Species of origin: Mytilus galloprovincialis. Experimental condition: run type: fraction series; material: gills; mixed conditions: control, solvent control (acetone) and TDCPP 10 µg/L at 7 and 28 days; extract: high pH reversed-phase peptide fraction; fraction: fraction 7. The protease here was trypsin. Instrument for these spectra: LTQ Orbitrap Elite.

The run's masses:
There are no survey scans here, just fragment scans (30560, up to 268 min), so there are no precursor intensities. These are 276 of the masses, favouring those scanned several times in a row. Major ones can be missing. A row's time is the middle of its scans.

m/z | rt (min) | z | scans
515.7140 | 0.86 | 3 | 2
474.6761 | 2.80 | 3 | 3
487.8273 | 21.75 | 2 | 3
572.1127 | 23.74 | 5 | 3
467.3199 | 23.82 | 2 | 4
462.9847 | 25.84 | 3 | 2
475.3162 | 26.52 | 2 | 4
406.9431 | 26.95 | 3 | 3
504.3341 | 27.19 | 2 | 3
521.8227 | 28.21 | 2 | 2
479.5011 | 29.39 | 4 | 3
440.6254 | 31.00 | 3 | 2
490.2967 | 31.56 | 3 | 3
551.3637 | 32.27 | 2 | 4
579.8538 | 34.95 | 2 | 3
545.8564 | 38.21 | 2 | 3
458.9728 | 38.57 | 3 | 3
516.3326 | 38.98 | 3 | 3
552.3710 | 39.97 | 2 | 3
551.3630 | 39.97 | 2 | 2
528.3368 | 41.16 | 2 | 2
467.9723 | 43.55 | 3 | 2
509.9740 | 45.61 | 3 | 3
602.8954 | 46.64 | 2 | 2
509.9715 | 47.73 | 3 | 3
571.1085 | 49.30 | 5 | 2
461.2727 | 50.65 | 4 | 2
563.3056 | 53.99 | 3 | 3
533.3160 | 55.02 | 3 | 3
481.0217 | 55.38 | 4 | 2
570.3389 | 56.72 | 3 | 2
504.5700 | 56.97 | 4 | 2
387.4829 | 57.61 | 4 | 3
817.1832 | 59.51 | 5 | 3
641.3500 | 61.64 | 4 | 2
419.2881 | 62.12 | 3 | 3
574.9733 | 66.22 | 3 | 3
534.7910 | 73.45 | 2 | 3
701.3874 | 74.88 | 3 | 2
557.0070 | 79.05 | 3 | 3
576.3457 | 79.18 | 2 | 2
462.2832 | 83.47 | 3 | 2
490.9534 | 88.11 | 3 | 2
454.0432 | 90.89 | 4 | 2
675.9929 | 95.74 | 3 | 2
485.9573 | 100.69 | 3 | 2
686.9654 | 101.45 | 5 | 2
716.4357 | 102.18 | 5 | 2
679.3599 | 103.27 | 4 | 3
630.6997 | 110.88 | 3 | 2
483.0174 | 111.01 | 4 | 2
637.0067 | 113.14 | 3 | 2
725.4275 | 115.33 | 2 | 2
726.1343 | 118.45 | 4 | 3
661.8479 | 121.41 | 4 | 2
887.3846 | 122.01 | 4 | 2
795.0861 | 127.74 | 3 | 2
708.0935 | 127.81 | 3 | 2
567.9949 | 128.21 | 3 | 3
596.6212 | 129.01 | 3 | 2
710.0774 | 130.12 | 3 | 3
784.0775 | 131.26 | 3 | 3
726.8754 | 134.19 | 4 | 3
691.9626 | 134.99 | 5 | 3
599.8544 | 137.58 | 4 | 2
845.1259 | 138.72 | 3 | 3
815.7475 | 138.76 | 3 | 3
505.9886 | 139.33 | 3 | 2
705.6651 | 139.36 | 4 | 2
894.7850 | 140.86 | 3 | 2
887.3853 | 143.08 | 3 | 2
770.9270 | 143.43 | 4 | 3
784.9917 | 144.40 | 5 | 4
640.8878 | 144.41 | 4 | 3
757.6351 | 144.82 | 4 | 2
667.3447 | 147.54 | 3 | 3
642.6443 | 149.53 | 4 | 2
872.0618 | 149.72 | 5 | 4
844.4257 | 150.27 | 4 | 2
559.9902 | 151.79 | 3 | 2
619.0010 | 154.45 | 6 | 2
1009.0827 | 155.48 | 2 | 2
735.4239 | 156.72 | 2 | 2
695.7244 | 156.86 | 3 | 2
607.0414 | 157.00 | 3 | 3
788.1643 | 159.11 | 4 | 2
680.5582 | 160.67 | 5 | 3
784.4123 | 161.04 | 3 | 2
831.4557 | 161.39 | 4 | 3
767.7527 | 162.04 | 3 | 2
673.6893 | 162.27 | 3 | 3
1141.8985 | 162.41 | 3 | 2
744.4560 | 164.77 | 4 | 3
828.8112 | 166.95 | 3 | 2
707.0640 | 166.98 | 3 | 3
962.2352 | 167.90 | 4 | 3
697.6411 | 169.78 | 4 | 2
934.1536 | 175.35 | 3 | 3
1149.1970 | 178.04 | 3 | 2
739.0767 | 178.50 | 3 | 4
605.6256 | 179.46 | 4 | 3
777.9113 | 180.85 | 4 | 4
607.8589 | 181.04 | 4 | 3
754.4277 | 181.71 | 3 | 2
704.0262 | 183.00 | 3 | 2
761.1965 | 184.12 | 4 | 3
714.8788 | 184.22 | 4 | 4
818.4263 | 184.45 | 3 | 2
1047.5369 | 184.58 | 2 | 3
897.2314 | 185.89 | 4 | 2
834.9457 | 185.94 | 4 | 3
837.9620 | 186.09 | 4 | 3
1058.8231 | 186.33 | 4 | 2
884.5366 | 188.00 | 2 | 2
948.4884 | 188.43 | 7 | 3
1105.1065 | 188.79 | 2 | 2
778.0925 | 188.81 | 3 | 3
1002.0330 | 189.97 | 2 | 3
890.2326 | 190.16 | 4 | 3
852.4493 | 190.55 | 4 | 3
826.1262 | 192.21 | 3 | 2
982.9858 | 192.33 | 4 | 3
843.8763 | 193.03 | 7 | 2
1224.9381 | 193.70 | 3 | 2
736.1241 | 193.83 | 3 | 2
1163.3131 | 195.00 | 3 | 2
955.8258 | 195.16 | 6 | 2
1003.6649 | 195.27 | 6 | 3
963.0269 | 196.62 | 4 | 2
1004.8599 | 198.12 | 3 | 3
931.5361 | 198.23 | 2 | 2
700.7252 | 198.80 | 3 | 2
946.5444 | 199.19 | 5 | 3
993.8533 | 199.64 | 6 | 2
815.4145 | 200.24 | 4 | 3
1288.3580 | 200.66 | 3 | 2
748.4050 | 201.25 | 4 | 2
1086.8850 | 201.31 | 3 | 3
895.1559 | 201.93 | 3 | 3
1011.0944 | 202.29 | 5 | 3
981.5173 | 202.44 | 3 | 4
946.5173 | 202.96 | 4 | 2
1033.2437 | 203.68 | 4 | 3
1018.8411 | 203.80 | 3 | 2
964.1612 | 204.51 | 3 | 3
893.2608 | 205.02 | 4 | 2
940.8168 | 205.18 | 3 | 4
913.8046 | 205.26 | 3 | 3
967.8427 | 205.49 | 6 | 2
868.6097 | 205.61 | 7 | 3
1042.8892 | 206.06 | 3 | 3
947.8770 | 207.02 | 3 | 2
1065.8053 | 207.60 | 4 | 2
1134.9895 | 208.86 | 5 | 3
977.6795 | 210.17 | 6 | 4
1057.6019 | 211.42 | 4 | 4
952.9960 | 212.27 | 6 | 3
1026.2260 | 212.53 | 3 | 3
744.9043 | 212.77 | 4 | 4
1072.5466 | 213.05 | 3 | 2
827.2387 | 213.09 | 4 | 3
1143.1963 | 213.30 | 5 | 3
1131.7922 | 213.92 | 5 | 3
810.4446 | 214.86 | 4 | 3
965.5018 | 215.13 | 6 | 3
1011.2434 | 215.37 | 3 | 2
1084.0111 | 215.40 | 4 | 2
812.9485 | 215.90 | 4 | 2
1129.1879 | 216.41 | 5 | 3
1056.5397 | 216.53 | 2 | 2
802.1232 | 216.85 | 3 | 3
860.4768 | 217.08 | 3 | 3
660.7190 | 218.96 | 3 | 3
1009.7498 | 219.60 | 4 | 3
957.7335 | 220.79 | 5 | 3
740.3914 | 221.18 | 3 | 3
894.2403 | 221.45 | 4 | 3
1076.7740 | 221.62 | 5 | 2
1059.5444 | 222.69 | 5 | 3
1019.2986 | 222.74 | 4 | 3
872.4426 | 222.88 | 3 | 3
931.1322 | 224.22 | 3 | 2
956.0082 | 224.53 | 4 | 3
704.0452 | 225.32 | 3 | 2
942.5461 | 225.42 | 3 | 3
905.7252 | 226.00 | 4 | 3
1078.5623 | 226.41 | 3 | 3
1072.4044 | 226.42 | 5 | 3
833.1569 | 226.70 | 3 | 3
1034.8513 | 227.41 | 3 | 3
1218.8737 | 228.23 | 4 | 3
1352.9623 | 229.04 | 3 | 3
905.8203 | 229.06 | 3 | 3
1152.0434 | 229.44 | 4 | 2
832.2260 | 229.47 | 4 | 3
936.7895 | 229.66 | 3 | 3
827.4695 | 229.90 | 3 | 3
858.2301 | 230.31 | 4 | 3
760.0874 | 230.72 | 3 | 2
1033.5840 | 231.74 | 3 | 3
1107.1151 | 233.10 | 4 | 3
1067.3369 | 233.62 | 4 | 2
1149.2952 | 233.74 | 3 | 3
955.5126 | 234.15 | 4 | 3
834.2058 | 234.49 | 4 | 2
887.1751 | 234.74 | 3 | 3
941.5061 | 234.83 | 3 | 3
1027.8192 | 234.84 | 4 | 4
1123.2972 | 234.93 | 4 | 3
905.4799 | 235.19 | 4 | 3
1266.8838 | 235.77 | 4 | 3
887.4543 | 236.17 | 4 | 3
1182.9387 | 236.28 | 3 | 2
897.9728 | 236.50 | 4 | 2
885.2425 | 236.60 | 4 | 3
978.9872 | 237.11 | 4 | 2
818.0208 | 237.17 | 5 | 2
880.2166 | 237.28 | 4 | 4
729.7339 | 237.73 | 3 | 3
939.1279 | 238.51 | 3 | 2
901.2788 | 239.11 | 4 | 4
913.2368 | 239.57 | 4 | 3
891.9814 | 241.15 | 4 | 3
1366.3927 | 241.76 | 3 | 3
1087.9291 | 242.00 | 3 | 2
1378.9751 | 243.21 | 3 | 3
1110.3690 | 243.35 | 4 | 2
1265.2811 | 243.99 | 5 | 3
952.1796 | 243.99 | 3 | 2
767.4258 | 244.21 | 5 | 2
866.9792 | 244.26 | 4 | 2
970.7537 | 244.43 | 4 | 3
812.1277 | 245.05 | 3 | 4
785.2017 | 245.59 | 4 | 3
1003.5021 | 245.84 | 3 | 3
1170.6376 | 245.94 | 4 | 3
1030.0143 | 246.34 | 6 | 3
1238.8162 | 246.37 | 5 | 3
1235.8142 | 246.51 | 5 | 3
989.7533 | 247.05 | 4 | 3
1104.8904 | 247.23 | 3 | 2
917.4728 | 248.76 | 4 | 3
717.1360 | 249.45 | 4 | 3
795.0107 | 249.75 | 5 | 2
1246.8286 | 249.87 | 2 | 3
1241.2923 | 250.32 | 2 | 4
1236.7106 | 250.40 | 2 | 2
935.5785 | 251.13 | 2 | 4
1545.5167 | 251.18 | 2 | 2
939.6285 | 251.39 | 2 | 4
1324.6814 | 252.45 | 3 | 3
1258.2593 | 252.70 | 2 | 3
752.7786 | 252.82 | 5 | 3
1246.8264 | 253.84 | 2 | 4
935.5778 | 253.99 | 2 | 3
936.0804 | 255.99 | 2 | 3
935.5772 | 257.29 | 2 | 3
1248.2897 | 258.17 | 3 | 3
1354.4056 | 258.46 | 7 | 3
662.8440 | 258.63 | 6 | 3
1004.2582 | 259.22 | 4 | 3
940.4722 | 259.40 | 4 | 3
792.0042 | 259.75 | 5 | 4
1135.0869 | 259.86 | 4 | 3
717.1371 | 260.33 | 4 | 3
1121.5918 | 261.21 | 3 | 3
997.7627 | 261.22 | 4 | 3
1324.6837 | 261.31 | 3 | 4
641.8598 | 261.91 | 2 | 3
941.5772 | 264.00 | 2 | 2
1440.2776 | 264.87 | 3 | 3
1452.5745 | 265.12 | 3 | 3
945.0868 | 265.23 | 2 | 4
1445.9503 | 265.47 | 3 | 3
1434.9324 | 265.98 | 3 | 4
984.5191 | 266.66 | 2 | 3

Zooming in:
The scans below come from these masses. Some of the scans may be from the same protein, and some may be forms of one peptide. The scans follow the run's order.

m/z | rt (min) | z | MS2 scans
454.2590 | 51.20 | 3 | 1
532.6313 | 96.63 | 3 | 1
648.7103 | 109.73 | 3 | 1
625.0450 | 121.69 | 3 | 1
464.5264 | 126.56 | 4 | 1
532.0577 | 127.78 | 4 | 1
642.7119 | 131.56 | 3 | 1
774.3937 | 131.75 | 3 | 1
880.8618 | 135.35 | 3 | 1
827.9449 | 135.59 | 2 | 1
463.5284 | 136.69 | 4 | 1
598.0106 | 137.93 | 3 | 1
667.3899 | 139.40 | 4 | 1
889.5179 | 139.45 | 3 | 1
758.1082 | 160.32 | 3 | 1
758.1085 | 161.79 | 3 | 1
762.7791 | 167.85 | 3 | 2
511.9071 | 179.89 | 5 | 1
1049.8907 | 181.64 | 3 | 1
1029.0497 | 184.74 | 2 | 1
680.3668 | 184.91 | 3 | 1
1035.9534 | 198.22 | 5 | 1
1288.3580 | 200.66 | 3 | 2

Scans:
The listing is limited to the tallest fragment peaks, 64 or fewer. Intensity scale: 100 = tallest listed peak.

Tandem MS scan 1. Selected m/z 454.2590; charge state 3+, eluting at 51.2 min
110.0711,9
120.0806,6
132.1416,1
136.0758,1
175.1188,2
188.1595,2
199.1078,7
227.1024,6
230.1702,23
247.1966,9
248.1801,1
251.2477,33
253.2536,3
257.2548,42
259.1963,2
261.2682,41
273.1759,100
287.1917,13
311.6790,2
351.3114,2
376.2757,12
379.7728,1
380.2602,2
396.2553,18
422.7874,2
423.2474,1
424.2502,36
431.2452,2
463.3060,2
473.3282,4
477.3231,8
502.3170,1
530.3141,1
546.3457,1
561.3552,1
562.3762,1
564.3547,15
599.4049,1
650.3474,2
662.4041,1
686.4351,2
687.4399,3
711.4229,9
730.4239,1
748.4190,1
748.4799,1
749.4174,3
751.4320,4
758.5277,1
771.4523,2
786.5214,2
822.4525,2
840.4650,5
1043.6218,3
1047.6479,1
What each peak is: 424.2502 = b2, 230.1702 = whole tag, 396.2553 = a2, 564.3547 = y3, 287.1917 = b1, 376.2757 = y1, 711.4229 = y4, 110.0711 = imm. H, 477.3231 = y2, 120.0806 = imm. F, 840.4650 = y5, 259.1963 = a1, 822.4525 = y5-18, 650.3474 = b4, 546.3457 = y3-18
Putative peptide: (tmt)-GHPEFSTK(tmt) - 0.99
From: Ubiquitin carboxyl-terminal hydrolase (MGAL_10B002486, A0A8B6DLY5)

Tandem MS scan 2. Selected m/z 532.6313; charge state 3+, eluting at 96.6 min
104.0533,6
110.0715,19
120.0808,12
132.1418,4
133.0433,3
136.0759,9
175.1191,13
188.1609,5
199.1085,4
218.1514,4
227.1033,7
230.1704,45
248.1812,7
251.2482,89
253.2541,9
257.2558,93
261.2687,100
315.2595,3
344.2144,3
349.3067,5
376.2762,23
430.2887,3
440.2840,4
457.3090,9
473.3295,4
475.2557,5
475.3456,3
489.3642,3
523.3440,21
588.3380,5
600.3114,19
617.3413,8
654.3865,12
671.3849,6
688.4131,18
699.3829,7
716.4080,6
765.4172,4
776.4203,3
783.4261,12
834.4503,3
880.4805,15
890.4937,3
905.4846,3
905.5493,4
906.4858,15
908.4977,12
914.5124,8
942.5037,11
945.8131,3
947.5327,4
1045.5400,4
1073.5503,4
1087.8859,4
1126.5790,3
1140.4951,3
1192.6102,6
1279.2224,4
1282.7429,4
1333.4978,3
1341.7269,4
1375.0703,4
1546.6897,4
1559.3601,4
What each peak is: 230.1704 = whole tag, 376.2762 = y1, 523.3440 = y2, 600.3114 = b3-17, 688.4131 = a4, 880.4805 = y5, 120.0808 = imm. F, 654.3865 = y3, 783.4261 = y4, 942.5037 = b6, 457.3090 = b2, 914.5124 = a6, 617.3413 = b3, 699.3829 = b4-17, 104.0533 = imm. M, 1192.6102 = y8-18, 716.4080 = b4, 765.4172 = y4-18, 1073.5503 = b7, 440.2840 = b2-17, 133.0433 = imm. C(cam)
Putative peptide: (tmt)-RAC(cam)VPEMFK(tmt) - 0.99
From: Metalloendopeptidase (MGAL_10B042361, A0A8B6EHX6)

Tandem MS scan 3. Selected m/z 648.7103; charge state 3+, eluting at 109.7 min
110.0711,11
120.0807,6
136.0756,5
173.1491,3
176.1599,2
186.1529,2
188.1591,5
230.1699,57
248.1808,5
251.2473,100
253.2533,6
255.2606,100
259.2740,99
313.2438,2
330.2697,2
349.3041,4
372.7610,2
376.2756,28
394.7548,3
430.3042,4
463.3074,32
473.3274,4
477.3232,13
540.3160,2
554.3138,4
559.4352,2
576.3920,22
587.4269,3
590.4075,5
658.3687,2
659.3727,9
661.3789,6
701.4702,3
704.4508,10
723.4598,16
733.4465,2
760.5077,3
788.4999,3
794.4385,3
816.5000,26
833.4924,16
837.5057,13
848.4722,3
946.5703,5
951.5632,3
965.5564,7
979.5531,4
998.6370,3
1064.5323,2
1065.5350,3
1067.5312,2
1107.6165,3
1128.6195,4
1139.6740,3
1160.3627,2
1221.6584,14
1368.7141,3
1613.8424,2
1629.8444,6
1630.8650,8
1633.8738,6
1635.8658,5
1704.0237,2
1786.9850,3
What each peak is: 230.1699 = whole tag, 463.3074 = y2, 376.2756 = y1, 816.5000 = b3, 576.3920 = y3, 723.4598 = y4, 1221.6584 = b6, 837.5057 = y5, 965.5564 = y6, 120.0807 = imm. F, 136.0756 = imm. Y, 1128.6195 = y7, 554.3138 = b5(2+), 979.5531 = b4, 587.4269 = b1, 1107.6165 = b5, 701.4702 = b2, 788.4999 = a3, 951.5632 = a4, 1368.7141 = b7, 559.4352 = a1
Putative peptide: (tmt)-K(tmt)NDYQNFLSK(tmt) - 0.99
From: Uncharacterized protein (MGAL_10B092277A, A0A8B6DA98)

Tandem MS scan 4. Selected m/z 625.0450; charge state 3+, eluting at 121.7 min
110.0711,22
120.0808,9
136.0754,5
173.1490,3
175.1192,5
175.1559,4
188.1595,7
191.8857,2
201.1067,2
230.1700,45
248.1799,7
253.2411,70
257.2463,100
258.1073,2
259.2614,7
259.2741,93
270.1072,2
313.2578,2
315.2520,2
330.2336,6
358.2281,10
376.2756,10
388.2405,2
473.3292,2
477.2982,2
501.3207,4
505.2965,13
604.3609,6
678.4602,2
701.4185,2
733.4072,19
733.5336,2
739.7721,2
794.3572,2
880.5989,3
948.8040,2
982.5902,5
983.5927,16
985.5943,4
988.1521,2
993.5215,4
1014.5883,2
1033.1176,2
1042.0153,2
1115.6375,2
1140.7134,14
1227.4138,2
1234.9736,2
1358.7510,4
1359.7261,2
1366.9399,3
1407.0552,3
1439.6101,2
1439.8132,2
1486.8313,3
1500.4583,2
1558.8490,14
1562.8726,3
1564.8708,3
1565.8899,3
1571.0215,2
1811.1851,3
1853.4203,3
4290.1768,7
What each peak is: 230.1700 = whole tag, 733.4072 = b4, 1140.7134 = y5, 505.2965 = b2, 376.2756 = y1, 358.2281 = b1, 120.0808 = imm. F, 330.2336 = a1, 604.3609 = b3, 136.0754 = imm. Y, 993.5215 = b6, 880.5989 = y3, 477.2982 = a2, 733.5336 = y2
Putative peptide: (tmt)-QFVEPYFK(tmt)K(tmt) - 0.99
From: Ubiquitin carboxyl-terminal hydrolase (MGAL_10B002486, A0A8B6DLY5)

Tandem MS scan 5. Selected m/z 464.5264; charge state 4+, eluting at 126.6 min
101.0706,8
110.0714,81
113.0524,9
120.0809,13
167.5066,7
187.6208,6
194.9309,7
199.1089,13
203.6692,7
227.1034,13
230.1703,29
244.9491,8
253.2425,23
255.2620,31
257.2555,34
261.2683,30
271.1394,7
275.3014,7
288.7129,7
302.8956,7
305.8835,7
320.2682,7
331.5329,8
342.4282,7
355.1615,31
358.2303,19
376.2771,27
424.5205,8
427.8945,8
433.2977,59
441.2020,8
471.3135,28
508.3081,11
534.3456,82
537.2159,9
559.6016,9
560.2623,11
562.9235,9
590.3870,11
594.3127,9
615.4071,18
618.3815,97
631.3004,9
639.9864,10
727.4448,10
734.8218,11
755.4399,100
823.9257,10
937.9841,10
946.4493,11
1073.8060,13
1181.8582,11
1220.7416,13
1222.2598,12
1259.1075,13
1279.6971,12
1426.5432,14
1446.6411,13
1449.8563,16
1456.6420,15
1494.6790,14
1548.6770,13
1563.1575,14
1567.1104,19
What each peak is: 755.4399 = b4, 618.3815 = b3, 534.3456 = y3, 110.0714 = imm. H, 433.2977 = y2, 355.1615 = internal-PEQ, 230.1703 = whole tag, 471.3135 = b2, 376.2771 = y1, 358.2303 = b1, 615.4071 = y4-18, 199.1089 = internal-PE-28, 120.0809 = imm. F, 227.1034 = internal-PE, 590.3870 = a3, 727.4448 = a4, 101.0706 = imm. Q
Putative peptide: (tmt)-QLFHPEQLVTGK(tmt) - 0.99
From: a variant or close relative of Tubulin alpha chain (MGAL_10B003789, A0A8B6G8A7)

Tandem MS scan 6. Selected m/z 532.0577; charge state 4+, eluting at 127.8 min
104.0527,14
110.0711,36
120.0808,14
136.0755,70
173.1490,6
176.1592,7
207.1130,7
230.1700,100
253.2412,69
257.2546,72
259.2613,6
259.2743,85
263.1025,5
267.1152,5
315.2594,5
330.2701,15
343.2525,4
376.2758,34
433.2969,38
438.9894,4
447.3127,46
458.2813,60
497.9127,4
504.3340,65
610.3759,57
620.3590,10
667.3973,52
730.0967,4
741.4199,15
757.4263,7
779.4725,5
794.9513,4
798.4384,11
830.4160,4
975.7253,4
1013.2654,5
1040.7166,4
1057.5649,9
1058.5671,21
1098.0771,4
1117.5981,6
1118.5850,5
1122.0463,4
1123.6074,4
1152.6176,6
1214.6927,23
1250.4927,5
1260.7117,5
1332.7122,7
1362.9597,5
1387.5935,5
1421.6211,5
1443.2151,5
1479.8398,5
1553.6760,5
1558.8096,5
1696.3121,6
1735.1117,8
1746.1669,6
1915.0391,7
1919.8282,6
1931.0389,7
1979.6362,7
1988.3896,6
What each peak is: 230.1700 = whole tag, 504.3340 = y2, 458.2813 = b2, 110.0711 = imm. H, 376.2758 = y1, 1214.6927 = b6, 120.0808 = imm. F, 104.0527 = imm. M, 798.4384 = y4, 620.3590 = internal-K(tmt)FD, 757.4263 = y8-17(2+), 315.2594 = a1, 343.2525 = b1
Putative peptide: (tmt)-LDHK(tmt)FDLM(ox)FQK(tmt) - 0.99
From: a variant or close relative of Tubulin alpha chain (MGAL_10B003789, A0A8B6G8A7)

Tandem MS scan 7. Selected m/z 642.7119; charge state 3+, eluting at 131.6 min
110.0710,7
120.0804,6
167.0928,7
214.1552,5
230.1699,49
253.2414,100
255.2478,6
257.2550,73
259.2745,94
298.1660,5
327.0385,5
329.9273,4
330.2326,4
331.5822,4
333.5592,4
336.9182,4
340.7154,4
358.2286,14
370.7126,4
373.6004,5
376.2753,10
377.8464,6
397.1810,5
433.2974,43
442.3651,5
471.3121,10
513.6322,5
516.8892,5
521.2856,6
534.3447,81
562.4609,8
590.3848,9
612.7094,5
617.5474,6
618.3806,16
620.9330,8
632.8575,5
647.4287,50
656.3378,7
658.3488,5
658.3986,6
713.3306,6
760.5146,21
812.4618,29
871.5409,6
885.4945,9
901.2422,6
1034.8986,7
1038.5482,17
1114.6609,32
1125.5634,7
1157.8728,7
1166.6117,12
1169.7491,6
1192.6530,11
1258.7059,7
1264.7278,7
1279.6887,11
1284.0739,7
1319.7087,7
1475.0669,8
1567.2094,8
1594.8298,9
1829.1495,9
What each peak is: 534.3447 = y3, 647.4287 = y4, 230.1699 = whole tag, 433.2974 = y2, 1114.6609 = y8, 812.4618 = b4, 760.5146 = y5, 1038.5482 = b6, 618.3806 = b3, 358.2286 = b1, 1166.6117 = b7, 1279.6887 = b8, 376.2753 = y1, 471.3121 = b2, 590.3848 = a3, 110.0710 = imm. H, 120.0804 = imm. F, 871.5409 = y6-17, 330.2326 = a1
Putative peptide: (tmt)-QLFH(cam)PEQLITGK(tmt) - 0.90
From: Tubulin alpha chain (MGAL_10B003789, A0A8B6G8A7)

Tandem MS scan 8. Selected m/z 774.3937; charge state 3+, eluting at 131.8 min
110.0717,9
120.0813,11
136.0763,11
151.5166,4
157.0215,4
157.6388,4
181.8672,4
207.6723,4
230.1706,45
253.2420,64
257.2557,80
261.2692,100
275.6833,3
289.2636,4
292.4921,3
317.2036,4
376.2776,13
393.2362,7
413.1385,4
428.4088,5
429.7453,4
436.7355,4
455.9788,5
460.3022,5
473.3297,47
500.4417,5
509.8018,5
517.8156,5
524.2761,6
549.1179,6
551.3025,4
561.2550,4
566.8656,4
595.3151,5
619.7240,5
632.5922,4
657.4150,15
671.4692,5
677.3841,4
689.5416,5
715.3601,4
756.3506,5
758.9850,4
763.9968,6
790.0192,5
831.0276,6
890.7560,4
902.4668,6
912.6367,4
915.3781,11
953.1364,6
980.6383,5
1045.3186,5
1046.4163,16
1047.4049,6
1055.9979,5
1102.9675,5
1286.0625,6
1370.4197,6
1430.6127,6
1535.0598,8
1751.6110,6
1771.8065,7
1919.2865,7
What each peak is: 473.3297 = y2, 230.1706 = whole tag, 1046.4163 = b6, 376.2776 = y1, 136.0763 = imm. Y, 915.3781 = b5, 393.2362 = b1, 524.2761 = b2, 595.3151 = b3, 671.4692 = y4
Putative peptide: (tmt)-YMAC(cam)C(cam)MLYRGDVVPK(tmt) - 0.99
From: Tubulin alpha chain (MGAL_10B003789, A0A8B6G8A7)

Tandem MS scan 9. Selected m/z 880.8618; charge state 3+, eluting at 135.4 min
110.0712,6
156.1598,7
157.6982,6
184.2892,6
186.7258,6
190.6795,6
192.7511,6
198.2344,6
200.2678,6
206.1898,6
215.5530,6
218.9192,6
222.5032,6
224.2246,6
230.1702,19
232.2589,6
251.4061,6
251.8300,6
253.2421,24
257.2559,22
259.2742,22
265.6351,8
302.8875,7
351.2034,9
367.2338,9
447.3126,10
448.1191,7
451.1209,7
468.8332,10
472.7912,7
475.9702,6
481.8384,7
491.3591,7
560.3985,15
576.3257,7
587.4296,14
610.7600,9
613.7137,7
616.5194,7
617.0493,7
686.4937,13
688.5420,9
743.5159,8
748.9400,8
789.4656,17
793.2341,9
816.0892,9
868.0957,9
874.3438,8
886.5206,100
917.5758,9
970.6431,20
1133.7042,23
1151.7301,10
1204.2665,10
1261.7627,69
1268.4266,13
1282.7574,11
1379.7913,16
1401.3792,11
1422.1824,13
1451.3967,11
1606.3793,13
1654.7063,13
What each peak is: 886.5206 = y7, 1261.7627 = b7, 1133.7042 = b6, 970.6431 = b5, 230.1702 = whole tag, 789.4656 = y6, 1379.7913 = y12, 560.3985 = y3, 587.4296 = b1, 686.4937 = b2, 1282.7574 = y11, 447.3126 = y2, 743.5159 = b3
Putative peptide: (tmt)-K(tmt)VGINYQPPTVVPGGDLAK(tmt) - 0.99
From: Tubulin alpha chain (MGAL_10B003789, A0A8B6G8A7)

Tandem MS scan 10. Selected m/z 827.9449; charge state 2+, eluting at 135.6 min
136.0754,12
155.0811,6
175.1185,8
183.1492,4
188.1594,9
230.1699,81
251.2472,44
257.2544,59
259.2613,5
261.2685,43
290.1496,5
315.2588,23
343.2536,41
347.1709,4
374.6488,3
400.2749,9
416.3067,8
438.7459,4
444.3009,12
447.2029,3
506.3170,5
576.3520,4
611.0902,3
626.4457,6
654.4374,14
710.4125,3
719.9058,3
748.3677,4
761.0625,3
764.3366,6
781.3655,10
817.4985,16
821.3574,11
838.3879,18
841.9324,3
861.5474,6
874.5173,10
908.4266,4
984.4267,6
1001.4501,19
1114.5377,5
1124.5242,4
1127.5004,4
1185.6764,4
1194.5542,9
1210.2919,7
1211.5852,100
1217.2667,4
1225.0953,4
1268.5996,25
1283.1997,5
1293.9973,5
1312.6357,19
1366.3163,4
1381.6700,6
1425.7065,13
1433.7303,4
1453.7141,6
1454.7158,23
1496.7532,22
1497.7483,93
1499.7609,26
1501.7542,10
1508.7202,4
What each peak is: 1211.5852 = y11, 230.1699 = whole tag, 343.2536 = b1, 315.2588 = a1, 1312.6357 = y12, 1001.4501 = y9, 838.3879 = y8, 817.4985 = b5, 654.4374 = b4, 136.0754 = imm. Y, 444.3009 = b2, 821.3574 = y8-17, 874.5173 = b6, 781.3655 = y7, 1194.5542 = y11-17, 175.1185 = y1, 416.3067 = a2, 984.4267 = y9-17, 764.3366 = y7-17, 626.4457 = a4, 1114.5377 = y10, 447.2029 = y4-17
Putative peptide: (tmt)-LTPLYGPGYTGMR - 0.99
From: Ubiquitin carboxyl-terminal hydrolase (MGAL_10B002486, A0A8B6DLY5)

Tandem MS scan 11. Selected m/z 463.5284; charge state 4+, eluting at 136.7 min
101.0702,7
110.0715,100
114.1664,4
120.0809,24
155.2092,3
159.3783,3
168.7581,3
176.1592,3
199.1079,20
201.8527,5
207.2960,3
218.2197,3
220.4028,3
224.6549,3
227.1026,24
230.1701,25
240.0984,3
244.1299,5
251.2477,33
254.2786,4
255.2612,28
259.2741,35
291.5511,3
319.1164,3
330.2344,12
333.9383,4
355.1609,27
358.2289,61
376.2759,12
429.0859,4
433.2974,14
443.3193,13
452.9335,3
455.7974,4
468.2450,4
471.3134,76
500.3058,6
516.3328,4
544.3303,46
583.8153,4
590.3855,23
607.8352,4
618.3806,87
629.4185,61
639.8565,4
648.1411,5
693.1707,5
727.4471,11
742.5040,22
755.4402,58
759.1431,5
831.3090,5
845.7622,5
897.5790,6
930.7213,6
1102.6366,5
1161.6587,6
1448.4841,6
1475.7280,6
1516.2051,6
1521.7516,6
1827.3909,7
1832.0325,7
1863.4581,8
Compared with scan 7, this peptide measures about 75.03 Da lighter. Shared peaks include that scan's b1, b2, b3, y1 and y2.
What each peak is: 110.0715 = imm. H, 618.3806 = b3, 471.3134 = b2, 358.2289 = b1, 629.4185 = y4, 755.4402 = b4, 355.1609 = internal-PEQ, 230.1701 = whole tag, 227.1026 = internal-PE, 120.0809 = imm. F, 590.3855 = a3, 742.5040 = y5, 199.1079 = internal-PE-28, 433.2974 = y2, 443.3193 = a2, 330.2344 = a1, 376.2759 = y1, 727.4471 = a4, 101.0702 = imm. Q, 500.3058 = y7(2+), 516.3328 = y3, 468.2450 = internal-PEQL
Putative peptide: (tmt)-QLFHPEQLIT(-h2o)GK(tmt) - 0.85
From: Tubulin alpha chain (MGAL_10B003789, A0A8B6G8A7)

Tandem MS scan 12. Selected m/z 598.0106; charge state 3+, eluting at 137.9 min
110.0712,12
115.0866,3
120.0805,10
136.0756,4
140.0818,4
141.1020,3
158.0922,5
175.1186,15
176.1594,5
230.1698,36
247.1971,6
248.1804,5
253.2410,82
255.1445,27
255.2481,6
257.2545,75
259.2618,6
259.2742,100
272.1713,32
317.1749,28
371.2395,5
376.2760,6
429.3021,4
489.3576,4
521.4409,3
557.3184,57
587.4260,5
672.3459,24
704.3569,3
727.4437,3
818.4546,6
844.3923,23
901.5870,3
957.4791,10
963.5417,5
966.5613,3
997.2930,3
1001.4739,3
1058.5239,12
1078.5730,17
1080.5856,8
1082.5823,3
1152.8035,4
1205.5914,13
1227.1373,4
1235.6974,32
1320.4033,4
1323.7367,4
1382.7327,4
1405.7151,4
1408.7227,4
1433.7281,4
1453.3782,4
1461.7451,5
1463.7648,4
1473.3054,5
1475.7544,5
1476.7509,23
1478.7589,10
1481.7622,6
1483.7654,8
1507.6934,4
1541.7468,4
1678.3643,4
What each peak is: 557.3184 = y4, 230.1698 = whole tag, 1235.6974 = b7, 272.1713 = y2, 255.1445 = y2-17, 672.3459 = y5, 844.3923 = y7, 175.1186 = y1, 1205.5914 = y10, 1058.5239 = y9, 957.4791 = y8, 120.0805 = imm. F, 371.2395 = y3, 158.0922 = y1-17, 587.4260 = b1
Putative peptide: (tmt)-K(tmt)FTIGDDWVPR - 0.99
From: Ubiquitin carboxyl-terminal hydrolase (MGAL_10B002486, A0A8B6DLY5)

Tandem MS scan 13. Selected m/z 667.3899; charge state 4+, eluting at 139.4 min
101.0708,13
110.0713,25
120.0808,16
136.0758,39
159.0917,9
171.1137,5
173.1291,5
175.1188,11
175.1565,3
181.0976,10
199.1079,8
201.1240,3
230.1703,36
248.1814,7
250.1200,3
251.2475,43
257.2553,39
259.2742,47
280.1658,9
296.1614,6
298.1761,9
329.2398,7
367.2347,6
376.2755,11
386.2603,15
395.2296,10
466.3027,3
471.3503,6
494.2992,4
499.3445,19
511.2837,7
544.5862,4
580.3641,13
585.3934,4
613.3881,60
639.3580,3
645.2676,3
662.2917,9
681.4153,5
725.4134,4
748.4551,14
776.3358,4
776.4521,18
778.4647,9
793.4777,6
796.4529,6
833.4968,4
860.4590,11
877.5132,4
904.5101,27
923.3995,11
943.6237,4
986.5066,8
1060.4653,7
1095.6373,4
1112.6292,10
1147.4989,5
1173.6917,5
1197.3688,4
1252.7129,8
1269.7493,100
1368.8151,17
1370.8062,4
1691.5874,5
What each peak is: 1269.7493 = y10, 613.3881 = b4, 136.0758 = imm. Y, 230.1703 = whole tag, 904.5101 = b6, 499.3445 = b3, 776.4521 = b5, 1368.8151 = y11, 386.2603 = b2, 748.4551 = a5, 101.0708 = imm. Q, 175.1188 = y1, 395.2296 = internal-PPTV, 181.0976 = internal-PT-18, 298.1761 = internal-PTV, 280.1658 = internal-PTV-18, 199.1079 = internal-PT, 1252.7129 = y10-17, 329.2398 = b1, 296.1614 = internal-PPT, 471.3503 = a3, 1173.6917 = b19-18(2+), 171.1137 = internal-GI, 173.1291 = internal-TV-28, 833.4968 = y14(2+), 943.6237 = y6, 585.3934 = a4, 494.2992 = internal-PPTVV, 201.1240 = internal-TV
Putative peptide: (tmt)-VGINYQPPTVVPGGDLAK(tmt)VQR - 0.99
From: Tubulin alpha chain (MGAL_10B003789, A0A8B6G8A7)

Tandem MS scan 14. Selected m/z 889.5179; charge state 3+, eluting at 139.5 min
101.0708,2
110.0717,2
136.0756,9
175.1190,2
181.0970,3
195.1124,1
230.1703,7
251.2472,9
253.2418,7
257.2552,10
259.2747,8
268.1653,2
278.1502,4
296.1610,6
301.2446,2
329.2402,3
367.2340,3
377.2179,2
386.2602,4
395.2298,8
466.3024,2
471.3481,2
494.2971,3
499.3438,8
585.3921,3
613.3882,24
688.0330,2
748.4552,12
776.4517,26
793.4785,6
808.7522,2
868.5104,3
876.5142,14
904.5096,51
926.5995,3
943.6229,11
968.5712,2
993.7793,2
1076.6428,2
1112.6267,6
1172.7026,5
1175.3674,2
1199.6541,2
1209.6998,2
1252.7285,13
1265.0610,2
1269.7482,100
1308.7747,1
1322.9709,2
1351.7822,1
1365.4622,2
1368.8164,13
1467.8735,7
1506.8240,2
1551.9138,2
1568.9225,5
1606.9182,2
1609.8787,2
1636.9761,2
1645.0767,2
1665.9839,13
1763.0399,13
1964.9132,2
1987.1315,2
The same neutral mass as scan 13, at another charge and at about the same time. Shared peaks include scan 13's b3, b4, b5, b6, y1, y6, y10 and y11.
What each peak is: 1269.7482 = y10, 904.5096 = b6, 776.4517 = b5, 613.3882 = b4, 876.5142 = a6, 1763.0399 = y15, 1665.9839 = y14, 1368.8164 = y11, 1252.7285 = y10-17, 748.4552 = a5, 943.6229 = y6, 136.0756 = imm. Y, 499.3438 = b3, 395.2298 = internal-PPTV, 230.1703 = whole tag, 1467.8735 = y12, 296.1610 = internal-PPT, 1568.9225 = y13, 1172.7026 = y9, 278.1502 = internal-PPT-18, 386.2602 = b2, 329.2402 = b1, 494.2971 = internal-PPTVV, 926.5995 = y6-17, 585.3921 = a4, 175.1190 = y1, 301.2446 = a1, 1199.6541 = b9, 471.3481 = a3, 101.0708 = imm. Q, 1551.9138 = y13-17, 1351.7822 = y11-17, 195.1124 = internal-PP
Putative peptide: (tmt)-VGINYQPPTVVPGGDLAK(tmt)VQR - 0.99
From: Tubulin alpha chain (MGAL_10B003789, A0A8B6G8A7)

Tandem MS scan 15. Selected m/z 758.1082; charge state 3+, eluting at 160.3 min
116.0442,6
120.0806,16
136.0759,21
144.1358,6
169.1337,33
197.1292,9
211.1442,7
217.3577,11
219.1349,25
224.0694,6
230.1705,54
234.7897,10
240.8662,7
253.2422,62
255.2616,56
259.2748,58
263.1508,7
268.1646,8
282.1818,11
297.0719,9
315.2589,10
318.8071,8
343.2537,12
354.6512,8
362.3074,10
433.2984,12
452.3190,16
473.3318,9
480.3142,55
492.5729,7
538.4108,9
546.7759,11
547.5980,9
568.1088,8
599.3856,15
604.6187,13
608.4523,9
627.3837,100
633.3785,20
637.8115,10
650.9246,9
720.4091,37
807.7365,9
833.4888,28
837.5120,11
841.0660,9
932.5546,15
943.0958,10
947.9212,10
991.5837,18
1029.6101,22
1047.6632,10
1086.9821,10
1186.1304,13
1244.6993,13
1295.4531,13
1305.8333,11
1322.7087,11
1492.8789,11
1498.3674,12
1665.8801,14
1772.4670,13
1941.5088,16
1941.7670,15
What each peak is: 627.3837 = b3, 480.3142 = b2, 230.1705 = whole tag, 720.4091 = y4, 833.4888 = y5, 1029.6101 = y7, 136.0759 = imm. Y, 633.3785 = y3, 991.5837 = b7-18, 120.0806 = imm. F, 452.3190 = a2, 932.5546 = y6, 599.3856 = a3, 343.2537 = b1, 282.1818 = internal-PLA, 837.5120 = b5, 315.2589 = a1, 268.1646 = internal-APV
Putative peptide: (tmt)-IHFPLATYAPVISAE(cam)K(tmt) - 0.75
From: Tubulin alpha chain (MGAL_10B003789, A0A8B6G8A7), if the peptide is right

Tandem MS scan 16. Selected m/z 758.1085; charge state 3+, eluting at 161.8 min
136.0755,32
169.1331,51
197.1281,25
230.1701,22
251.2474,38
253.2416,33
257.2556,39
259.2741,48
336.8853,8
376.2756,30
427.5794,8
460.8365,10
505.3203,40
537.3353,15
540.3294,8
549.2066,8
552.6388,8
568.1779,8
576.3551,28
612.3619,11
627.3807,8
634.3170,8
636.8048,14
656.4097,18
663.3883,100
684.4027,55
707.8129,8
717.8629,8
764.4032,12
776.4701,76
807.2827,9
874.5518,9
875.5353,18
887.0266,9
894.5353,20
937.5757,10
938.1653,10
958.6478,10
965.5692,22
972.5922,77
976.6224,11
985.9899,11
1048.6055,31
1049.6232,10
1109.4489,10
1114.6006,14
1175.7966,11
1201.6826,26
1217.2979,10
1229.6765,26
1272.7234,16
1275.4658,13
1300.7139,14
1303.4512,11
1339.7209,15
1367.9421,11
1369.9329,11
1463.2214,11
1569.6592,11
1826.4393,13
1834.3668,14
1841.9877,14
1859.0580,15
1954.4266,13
What each peak is: 663.3883 = y4, 972.5922 = y7, 776.4701 = y5, 684.4027 = b3, 169.1331 = internal-PV-28, 505.3203 = y2, 136.0755 = imm. Y, 1048.6055 = b7-18, 376.2756 = y1, 576.3551 = y3, 1229.6765 = b8, 197.1281 = internal-PV, 230.1701 = whole tag, 965.5692 = b6, 894.5353 = b5, 656.4097 = a3, 875.5353 = y6, 1272.7234 = a9, 537.3353 = b2, 1300.7139 = b9, 937.5757 = a6
Putative peptide: (tmt)-IH(cam)FPLATYAPVISAEK(tmt) - 0.75
From: Tubulin alpha chain (MGAL_10B003789, A0A8B6G8A7), if the peptide is right

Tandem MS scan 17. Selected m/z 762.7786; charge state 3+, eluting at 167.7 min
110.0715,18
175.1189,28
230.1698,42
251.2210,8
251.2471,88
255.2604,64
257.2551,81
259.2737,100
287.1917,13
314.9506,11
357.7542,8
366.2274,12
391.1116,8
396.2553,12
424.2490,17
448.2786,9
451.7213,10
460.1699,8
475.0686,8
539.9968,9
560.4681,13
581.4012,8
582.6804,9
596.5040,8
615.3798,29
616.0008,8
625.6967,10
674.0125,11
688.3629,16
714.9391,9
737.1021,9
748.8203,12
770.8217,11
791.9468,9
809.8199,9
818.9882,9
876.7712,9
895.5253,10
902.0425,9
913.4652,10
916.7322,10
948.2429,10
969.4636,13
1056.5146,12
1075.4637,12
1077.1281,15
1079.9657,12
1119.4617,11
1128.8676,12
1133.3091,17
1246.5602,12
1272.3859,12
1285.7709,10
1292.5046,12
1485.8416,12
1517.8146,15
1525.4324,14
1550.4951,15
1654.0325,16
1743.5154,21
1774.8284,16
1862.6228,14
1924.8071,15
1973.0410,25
What each peak is: 230.1698 = whole tag, 615.3798 = y5, 175.1189 = y1, 110.0715 = imm. H, 424.2490 = b2, 688.3629 = b4, 287.1917 = b1, 396.2553 = a2, 714.9391 = y10(2+)
Putative peptide: (tmt)-GHYTIGK(tmt)EIVDLVLDR - 0.90
From: Tubulin alpha chain (MGAL_10B003789, A0A8B6G8A7)

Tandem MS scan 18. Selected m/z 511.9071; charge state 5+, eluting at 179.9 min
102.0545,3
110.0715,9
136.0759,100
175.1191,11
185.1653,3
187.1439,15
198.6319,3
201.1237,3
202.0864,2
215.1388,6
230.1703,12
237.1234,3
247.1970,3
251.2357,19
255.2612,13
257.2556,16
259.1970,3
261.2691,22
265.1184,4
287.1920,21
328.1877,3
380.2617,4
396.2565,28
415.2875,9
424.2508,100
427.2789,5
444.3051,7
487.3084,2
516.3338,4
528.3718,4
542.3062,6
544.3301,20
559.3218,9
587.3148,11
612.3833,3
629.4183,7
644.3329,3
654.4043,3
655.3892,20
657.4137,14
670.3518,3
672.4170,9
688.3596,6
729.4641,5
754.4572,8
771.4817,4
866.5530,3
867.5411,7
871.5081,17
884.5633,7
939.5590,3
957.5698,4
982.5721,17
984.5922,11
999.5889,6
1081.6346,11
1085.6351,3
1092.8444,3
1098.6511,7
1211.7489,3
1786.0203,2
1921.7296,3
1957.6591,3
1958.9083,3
What each peak is: 424.2508 = b2, 136.0759 = imm. Y, 396.2565 = a2, 287.1920 = b1, 544.3301 = internal-GK(tmt)E, 655.3892 = y5-17, 982.5721 = y8-17, 187.1439 = internal-TI-28, 657.4137 = internal-IGK(tmt)E, 230.1703 = whole tag, 1081.6346 = y9-17, 587.3148 = b3, 175.1191 = y1, 415.2875 = internal-GK(tmt), 672.4170 = y5, 110.0715 = imm. H, 754.4572 = y6-17, 867.5411 = y7-17, 884.5633 = y7, 444.3051 = y3, 1098.6511 = y9, 629.4183 = internal-TIGK(tmt), 688.3596 = b4, 542.3062 = y4-17, 215.1388 = internal-TI, 999.5889 = y8, 427.2789 = y3-17, 771.4817 = y6, 528.3718 = internal-IGK(tmt), 265.1184 = internal-YT, 328.1877 = internal-IVD, 670.3518 = b4-18, 866.5530 = y7-18, 102.0545 = imm. E, 237.1234 = internal-YT-28, 259.1970 = a1, 654.4043 = y5-18, 1211.7489 = y10, 487.3084 = internal-K(tmt)E
Putative peptide: (tmt)-GHYTIGK(tmt)EIVDLVLDRIR - 0.50; else (tmt)-GHYTIGK(tmt)EIVDLVLDRLR - 0.50
From: Tubulin alpha chain (MGAL_10B003789, A0A8B6G8A7)

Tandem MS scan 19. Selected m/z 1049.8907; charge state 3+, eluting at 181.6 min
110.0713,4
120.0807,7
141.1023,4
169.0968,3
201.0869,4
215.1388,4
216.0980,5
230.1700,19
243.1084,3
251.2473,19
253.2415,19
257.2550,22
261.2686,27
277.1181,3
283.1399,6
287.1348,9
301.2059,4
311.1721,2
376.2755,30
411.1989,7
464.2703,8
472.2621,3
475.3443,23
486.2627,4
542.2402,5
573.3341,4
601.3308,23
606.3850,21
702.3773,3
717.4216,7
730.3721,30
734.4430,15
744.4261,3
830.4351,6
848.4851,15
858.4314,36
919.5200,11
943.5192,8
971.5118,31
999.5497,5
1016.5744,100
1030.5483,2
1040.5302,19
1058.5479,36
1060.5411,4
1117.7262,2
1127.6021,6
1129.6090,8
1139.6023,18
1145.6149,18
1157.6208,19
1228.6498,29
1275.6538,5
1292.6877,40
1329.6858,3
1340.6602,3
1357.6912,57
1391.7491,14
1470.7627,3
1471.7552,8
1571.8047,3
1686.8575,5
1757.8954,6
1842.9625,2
What each peak is: 1016.5744 = y7, 1357.6912 = b10, 1292.6877 = y9, 1058.5479 = b7, 858.4314 = b5, 971.5118 = b6, 730.3721 = b4, 376.2755 = y1, 1228.6498 = b9, 601.3308 = b3, 475.3443 = y2, 606.3850 = y3, 230.1700 = whole tag, 1157.6208 = b8, 1040.5302 = b7-18, 1145.6149 = y8, 1139.6023 = b8-18, 848.4851 = y5, 734.4430 = y4, 1391.7491 = y10, 919.5200 = y6, 287.1348 = internal-TNA, 464.2703 = b2, 943.5192 = a6, 411.1989 = internal-PANQ, 717.4216 = y4-17, 120.0807 = imm. F, 1127.6021 = y8-18, 830.4351 = y13-18(2+), 283.1399 = internal-PAN, 1275.6538 = y9-17, 216.0980 = internal-TN, 999.5497 = y7-17, 542.2402 = internal-PANQM, 573.3341 = a3, 201.0869 = internal-AE, 486.2627 = b6(2+), 110.0713 = imm. H, 301.2059 = b1, 141.1023 = internal-PA-28, 215.1388 = internal-IT, 1470.7627 = b11, 169.0968 = internal-PA, 1340.6602 = b10-17, 243.1084 = internal-NQ, 702.3773 = a4, 277.1181 = internal-FE, 1030.5483 = a7
Putative peptide: (tmt)-AYHEQLSVAEITNAVFEPANQMVK(tmt) - 0.99
From: a variant or close relative of Tubulin alpha chain (MGAL_10B003789, A0A8B6G8A7)

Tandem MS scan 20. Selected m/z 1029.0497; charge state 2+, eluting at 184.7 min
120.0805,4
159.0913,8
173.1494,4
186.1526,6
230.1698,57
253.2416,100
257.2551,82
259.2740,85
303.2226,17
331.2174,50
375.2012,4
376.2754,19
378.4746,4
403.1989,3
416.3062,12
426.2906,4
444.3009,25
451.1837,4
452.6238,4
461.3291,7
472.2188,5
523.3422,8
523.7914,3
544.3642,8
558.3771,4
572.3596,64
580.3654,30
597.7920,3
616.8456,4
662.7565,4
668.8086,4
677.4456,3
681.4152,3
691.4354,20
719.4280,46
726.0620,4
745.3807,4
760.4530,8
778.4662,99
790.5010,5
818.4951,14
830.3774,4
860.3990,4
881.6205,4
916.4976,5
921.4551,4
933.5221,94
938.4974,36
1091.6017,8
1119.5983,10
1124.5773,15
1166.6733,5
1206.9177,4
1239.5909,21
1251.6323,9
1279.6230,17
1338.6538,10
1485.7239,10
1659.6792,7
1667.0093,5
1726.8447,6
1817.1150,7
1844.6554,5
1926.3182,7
What each peak is: 778.4662 = y5, 933.5221 = b6, 572.3596 = b3, 230.1698 = whole tag, 331.2174 = b1, 719.4280 = b4, 938.4974 = y6, 580.3654 = y3, 444.3009 = b2, 1239.5909 = y8, 691.4354 = a4, 376.2754 = y1, 1279.6230 = b8, 303.2226 = a1, 1124.5773 = y7, 818.4951 = b5, 416.3062 = a2, 1338.6538 = y9, 1485.7239 = y10, 1119.5983 = b7, 1251.6323 = a8, 523.3422 = y2, 544.3642 = a3, 760.4530 = y5-18, 1091.6017 = a7, 159.0913 = imm. W, 790.5010 = a5, 916.4976 = b6-17, 426.2906 = b2-18, 120.0805 = imm. F, 375.2012 = internal-QFV, 681.4152 = y4, 403.1989 = internal-PTGF
Putative peptide: (tmt)-TIQFVDWC(cam)PTGFK(tmt) - 0.99
From: Tubulin alpha chain (MGAL_10B003789, A0A8B6G8A7)

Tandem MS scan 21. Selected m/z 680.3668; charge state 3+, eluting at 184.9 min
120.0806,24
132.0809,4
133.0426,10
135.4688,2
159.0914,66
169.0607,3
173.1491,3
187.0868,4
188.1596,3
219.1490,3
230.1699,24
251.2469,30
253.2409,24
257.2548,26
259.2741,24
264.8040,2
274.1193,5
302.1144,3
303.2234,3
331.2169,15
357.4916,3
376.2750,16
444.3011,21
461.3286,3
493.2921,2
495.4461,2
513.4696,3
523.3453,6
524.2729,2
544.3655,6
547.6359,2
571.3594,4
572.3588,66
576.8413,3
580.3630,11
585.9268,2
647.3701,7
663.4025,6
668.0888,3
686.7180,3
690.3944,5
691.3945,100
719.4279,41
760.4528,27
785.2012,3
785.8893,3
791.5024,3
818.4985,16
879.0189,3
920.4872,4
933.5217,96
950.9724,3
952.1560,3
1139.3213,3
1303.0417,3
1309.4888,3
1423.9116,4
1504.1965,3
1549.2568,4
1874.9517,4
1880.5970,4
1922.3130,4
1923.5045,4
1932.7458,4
Compared with scan 20, the neutral mass is about 18.01 Da lighter. The peaks in common include that scan's b2, b3, b4, b5, b6, y1, y2 and y3. Shifted by that mass: scan 20's y4 to 663.4025, y5 to 760.4528, y6 to 920.4872.
What each peak is: 933.5217 = b6, 572.3588 = b3, 159.0914 = imm. W, 719.4279 = b4, 760.4528 = y5, 230.1699 = whole tag, 120.0806 = imm. F, 444.3011 = b2, 376.2750 = y1, 818.4985 = b5, 331.2169 = b1, 580.3630 = y3, 133.0426 = imm. C(cam), 523.3453 = y2, 663.4025 = y4, 544.3655 = a3, 274.1193 = internal-DW-28, 920.4872 = y6, 303.2234 = a1, 302.1144 = internal-DW
Putative peptide: (tmt)-TIQFVDWC(cam)PT(-h2o)GFK(tmt) - 0.90
From: Tubulin alpha chain (MGAL_10B003789, A0A8B6G8A7)

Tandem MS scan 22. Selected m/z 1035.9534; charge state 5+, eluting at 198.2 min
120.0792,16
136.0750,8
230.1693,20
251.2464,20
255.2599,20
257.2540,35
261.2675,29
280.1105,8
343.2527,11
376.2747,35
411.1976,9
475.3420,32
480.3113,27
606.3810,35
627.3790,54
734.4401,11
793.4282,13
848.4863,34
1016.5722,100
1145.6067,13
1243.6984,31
What each peak is: 1016.5722 = y7, 627.3790 = b3, 376.2747 = y1, 606.3810 = y3, 848.4863 = y5, 475.3420 = y2, 1243.6984 = b9, 480.3113 = b2, 230.1693 = whole tag, 120.0792 = imm. F, 1145.6067 = y8, 734.4401 = y4, 343.2527 = b1, 411.1976 = internal-PANQ, 136.0750 = imm. Y
Putative peptide: (tmt)-IHFPLATYAPVISAEK(tmt)AYHEQLSVAEITNAC(cam)FEPANQMVK(tmt) - 0.90
From: Tubulin alpha chain (MGAL_10B003789, A0A8B6G8A7)

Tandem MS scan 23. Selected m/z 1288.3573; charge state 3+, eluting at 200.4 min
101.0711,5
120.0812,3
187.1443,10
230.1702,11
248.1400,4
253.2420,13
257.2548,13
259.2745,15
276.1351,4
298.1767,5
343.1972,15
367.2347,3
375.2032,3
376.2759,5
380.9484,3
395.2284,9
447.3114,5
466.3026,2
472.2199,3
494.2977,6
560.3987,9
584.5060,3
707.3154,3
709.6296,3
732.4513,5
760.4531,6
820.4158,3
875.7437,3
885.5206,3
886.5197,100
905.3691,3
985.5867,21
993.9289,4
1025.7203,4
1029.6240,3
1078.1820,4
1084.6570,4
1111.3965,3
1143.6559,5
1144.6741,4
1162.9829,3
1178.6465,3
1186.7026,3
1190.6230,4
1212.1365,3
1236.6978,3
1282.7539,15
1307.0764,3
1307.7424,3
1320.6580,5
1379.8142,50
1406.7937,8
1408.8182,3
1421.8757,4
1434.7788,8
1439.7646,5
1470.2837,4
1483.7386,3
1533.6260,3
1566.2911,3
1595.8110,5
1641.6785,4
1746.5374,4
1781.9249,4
Against scan 9, this peptide measures about 1222.49 Da heavier. Shared peaks include that scan's y2, y3, y7, y11 and y12.
What each peak is: 886.5197 = y7, 1379.8142 = y12, 985.5867 = y8, 1282.7539 = y11, 343.1972 = b3, 230.1702 = whole tag, 187.1443 = a2, 560.3987 = y3, 395.2284 = internal-PPTV, 494.2977 = internal-PPTVV, 760.4531 = internal-PTGFK(tmt), 732.4513 = y5, 101.0711 = imm. Q, 376.2759 = y1, 1439.7646 = b23(2+), 298.1767 = internal-PTV, 447.3114 = y2, 1084.6570 = y9, 248.1400 = internal-QF-28, 276.1351 = internal-QF, 1566.2911 = b26(2+), 375.2032 = internal-QFV, 120.0812 = imm. F
Putative peptide: TIQFVDWC(cam)PTGFK(tmt)VGINYQPPTVVPGGDLAK(tmt) - 0.90
From: Tubulin alpha chain (MGAL_10B003789, A0A8B6G8A7)

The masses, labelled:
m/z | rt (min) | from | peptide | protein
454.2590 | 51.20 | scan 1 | (tmt)-GHPEFSTK(tmt) | Ubiquitin carboxyl-terminal hydrolase (A0A8B6DLY5)
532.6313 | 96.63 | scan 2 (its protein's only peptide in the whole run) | (tmt)-RAC(cam)VPEMFK(tmt) | Metalloendopeptidase (A0A8B6EHX6) (rests on one peptide)
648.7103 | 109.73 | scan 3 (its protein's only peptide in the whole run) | (tmt)-K(tmt)NDYQNFLSK(tmt) | Uncharacterized protein (A0A8B6DA98) (rests on one peptide)
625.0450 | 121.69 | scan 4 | (tmt)-QFVEPYFK(tmt)K(tmt) | Ubiquitin carboxyl-terminal hydrolase (A0A8B6DLY5)
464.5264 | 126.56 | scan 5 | (tmt)-QLFHPEQLVTGK(tmt) | a variant or close relative of Tubulin alpha chain (A0A8B6G8A7)
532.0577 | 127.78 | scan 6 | (tmt)-LDHK(tmt)FDLM(ox)FQK(tmt) | a variant or close relative of Tubulin alpha chain (A0A8B6G8A7)
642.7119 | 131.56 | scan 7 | (tmt)-QLFH(cam)PEQLITGK(tmt) | Tubulin alpha chain (A0A8B6G8A7)
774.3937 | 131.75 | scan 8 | (tmt)-YMAC(cam)C(cam)MLYRGDVVPK(tmt) | Tubulin alpha chain (A0A8B6G8A7)
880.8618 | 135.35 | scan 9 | (tmt)-K(tmt)VGINYQPPTVVPGGDLAK(tmt) | Tubulin alpha chain (A0A8B6G8A7)
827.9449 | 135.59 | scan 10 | (tmt)-LTPLYGPGYTGMR | Ubiquitin carboxyl-terminal hydrolase (A0A8B6DLY5)
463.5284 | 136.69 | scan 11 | (tmt)-QLFHPEQLIT(-h2o)GK(tmt) | Tubulin alpha chain (A0A8B6G8A7)
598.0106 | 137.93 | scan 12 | (tmt)-K(tmt)FTIGDDWVPR | Ubiquitin carboxyl-terminal hydrolase (A0A8B6DLY5)
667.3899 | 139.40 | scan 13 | (tmt)-VGINYQPPTVVPGGDLAK(tmt)VQR | Tubulin alpha chain (A0A8B6G8A7)
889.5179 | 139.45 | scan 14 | (tmt)-VGINYQPPTVVPGGDLAK(tmt)VQR | Tubulin alpha chain (A0A8B6G8A7)
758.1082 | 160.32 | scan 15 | (tmt)-IHFPLATYAPVISAE(cam)K(tmt) (uncertain) | Tubulin alpha chain (A0A8B6G8A7), if the peptide is right
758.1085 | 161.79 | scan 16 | (tmt)-IH(cam)FPLATYAPVISAEK(tmt) (uncertain) | Tubulin alpha chain (A0A8B6G8A7), if the peptide is right
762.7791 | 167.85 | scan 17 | (tmt)-GHYTIGK(tmt)EIVDLVLDR | Tubulin alpha chain (A0A8B6G8A7)
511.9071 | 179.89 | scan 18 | (tmt)-GHYTIGK(tmt)EIVDLVLDRIR (I or L uncertain) | Tubulin alpha chain (A0A8B6G8A7)
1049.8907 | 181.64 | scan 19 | (tmt)-AYHEQLSVAEITNAVFEPANQMVK(tmt) | a variant or close relative of Tubulin alpha chain (A0A8B6G8A7)
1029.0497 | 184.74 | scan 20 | (tmt)-TIQFVDWC(cam)PTGFK(tmt) | Tubulin alpha chain (A0A8B6G8A7)
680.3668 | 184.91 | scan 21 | (tmt)-TIQFVDWC(cam)PT(-h2o)GFK(tmt) | Tubulin alpha chain (A0A8B6G8A7)
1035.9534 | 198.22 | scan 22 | (tmt)-IHFPLATYAPVISAEK(tmt)AYHEQLSVAEITNAC(cam)FEPANQMVK(tmt) | Tubulin alpha chain (A0A8B6G8A7)
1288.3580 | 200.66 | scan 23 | TIQFVDWC(cam)PTGFK(tmt)VGINYQPPTVVPGGDLAK(tmt) | Tubulin alpha chain (A0A8B6G8A7)

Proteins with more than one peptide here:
- Scans 1, 4, 10 and 12: 4 peptides of Ubiquitin carboxyl-terminal hydrolase (MGAL_10B002486, A0A8B6DLY5). These scans cover residues 52-60, 307-319, 409-416 and 562-572 of its 798 residues.
- Scans 5, 6, 7, 8, 9, 11, 13, 14, 17, 18, 19, 20, 21, 22 and 23: 12 peptides of Tubulin alpha chain (MGAL_10B003789, A0A8B6G8A7) or of its close relatives. Scans 15 and 16 may belong here too.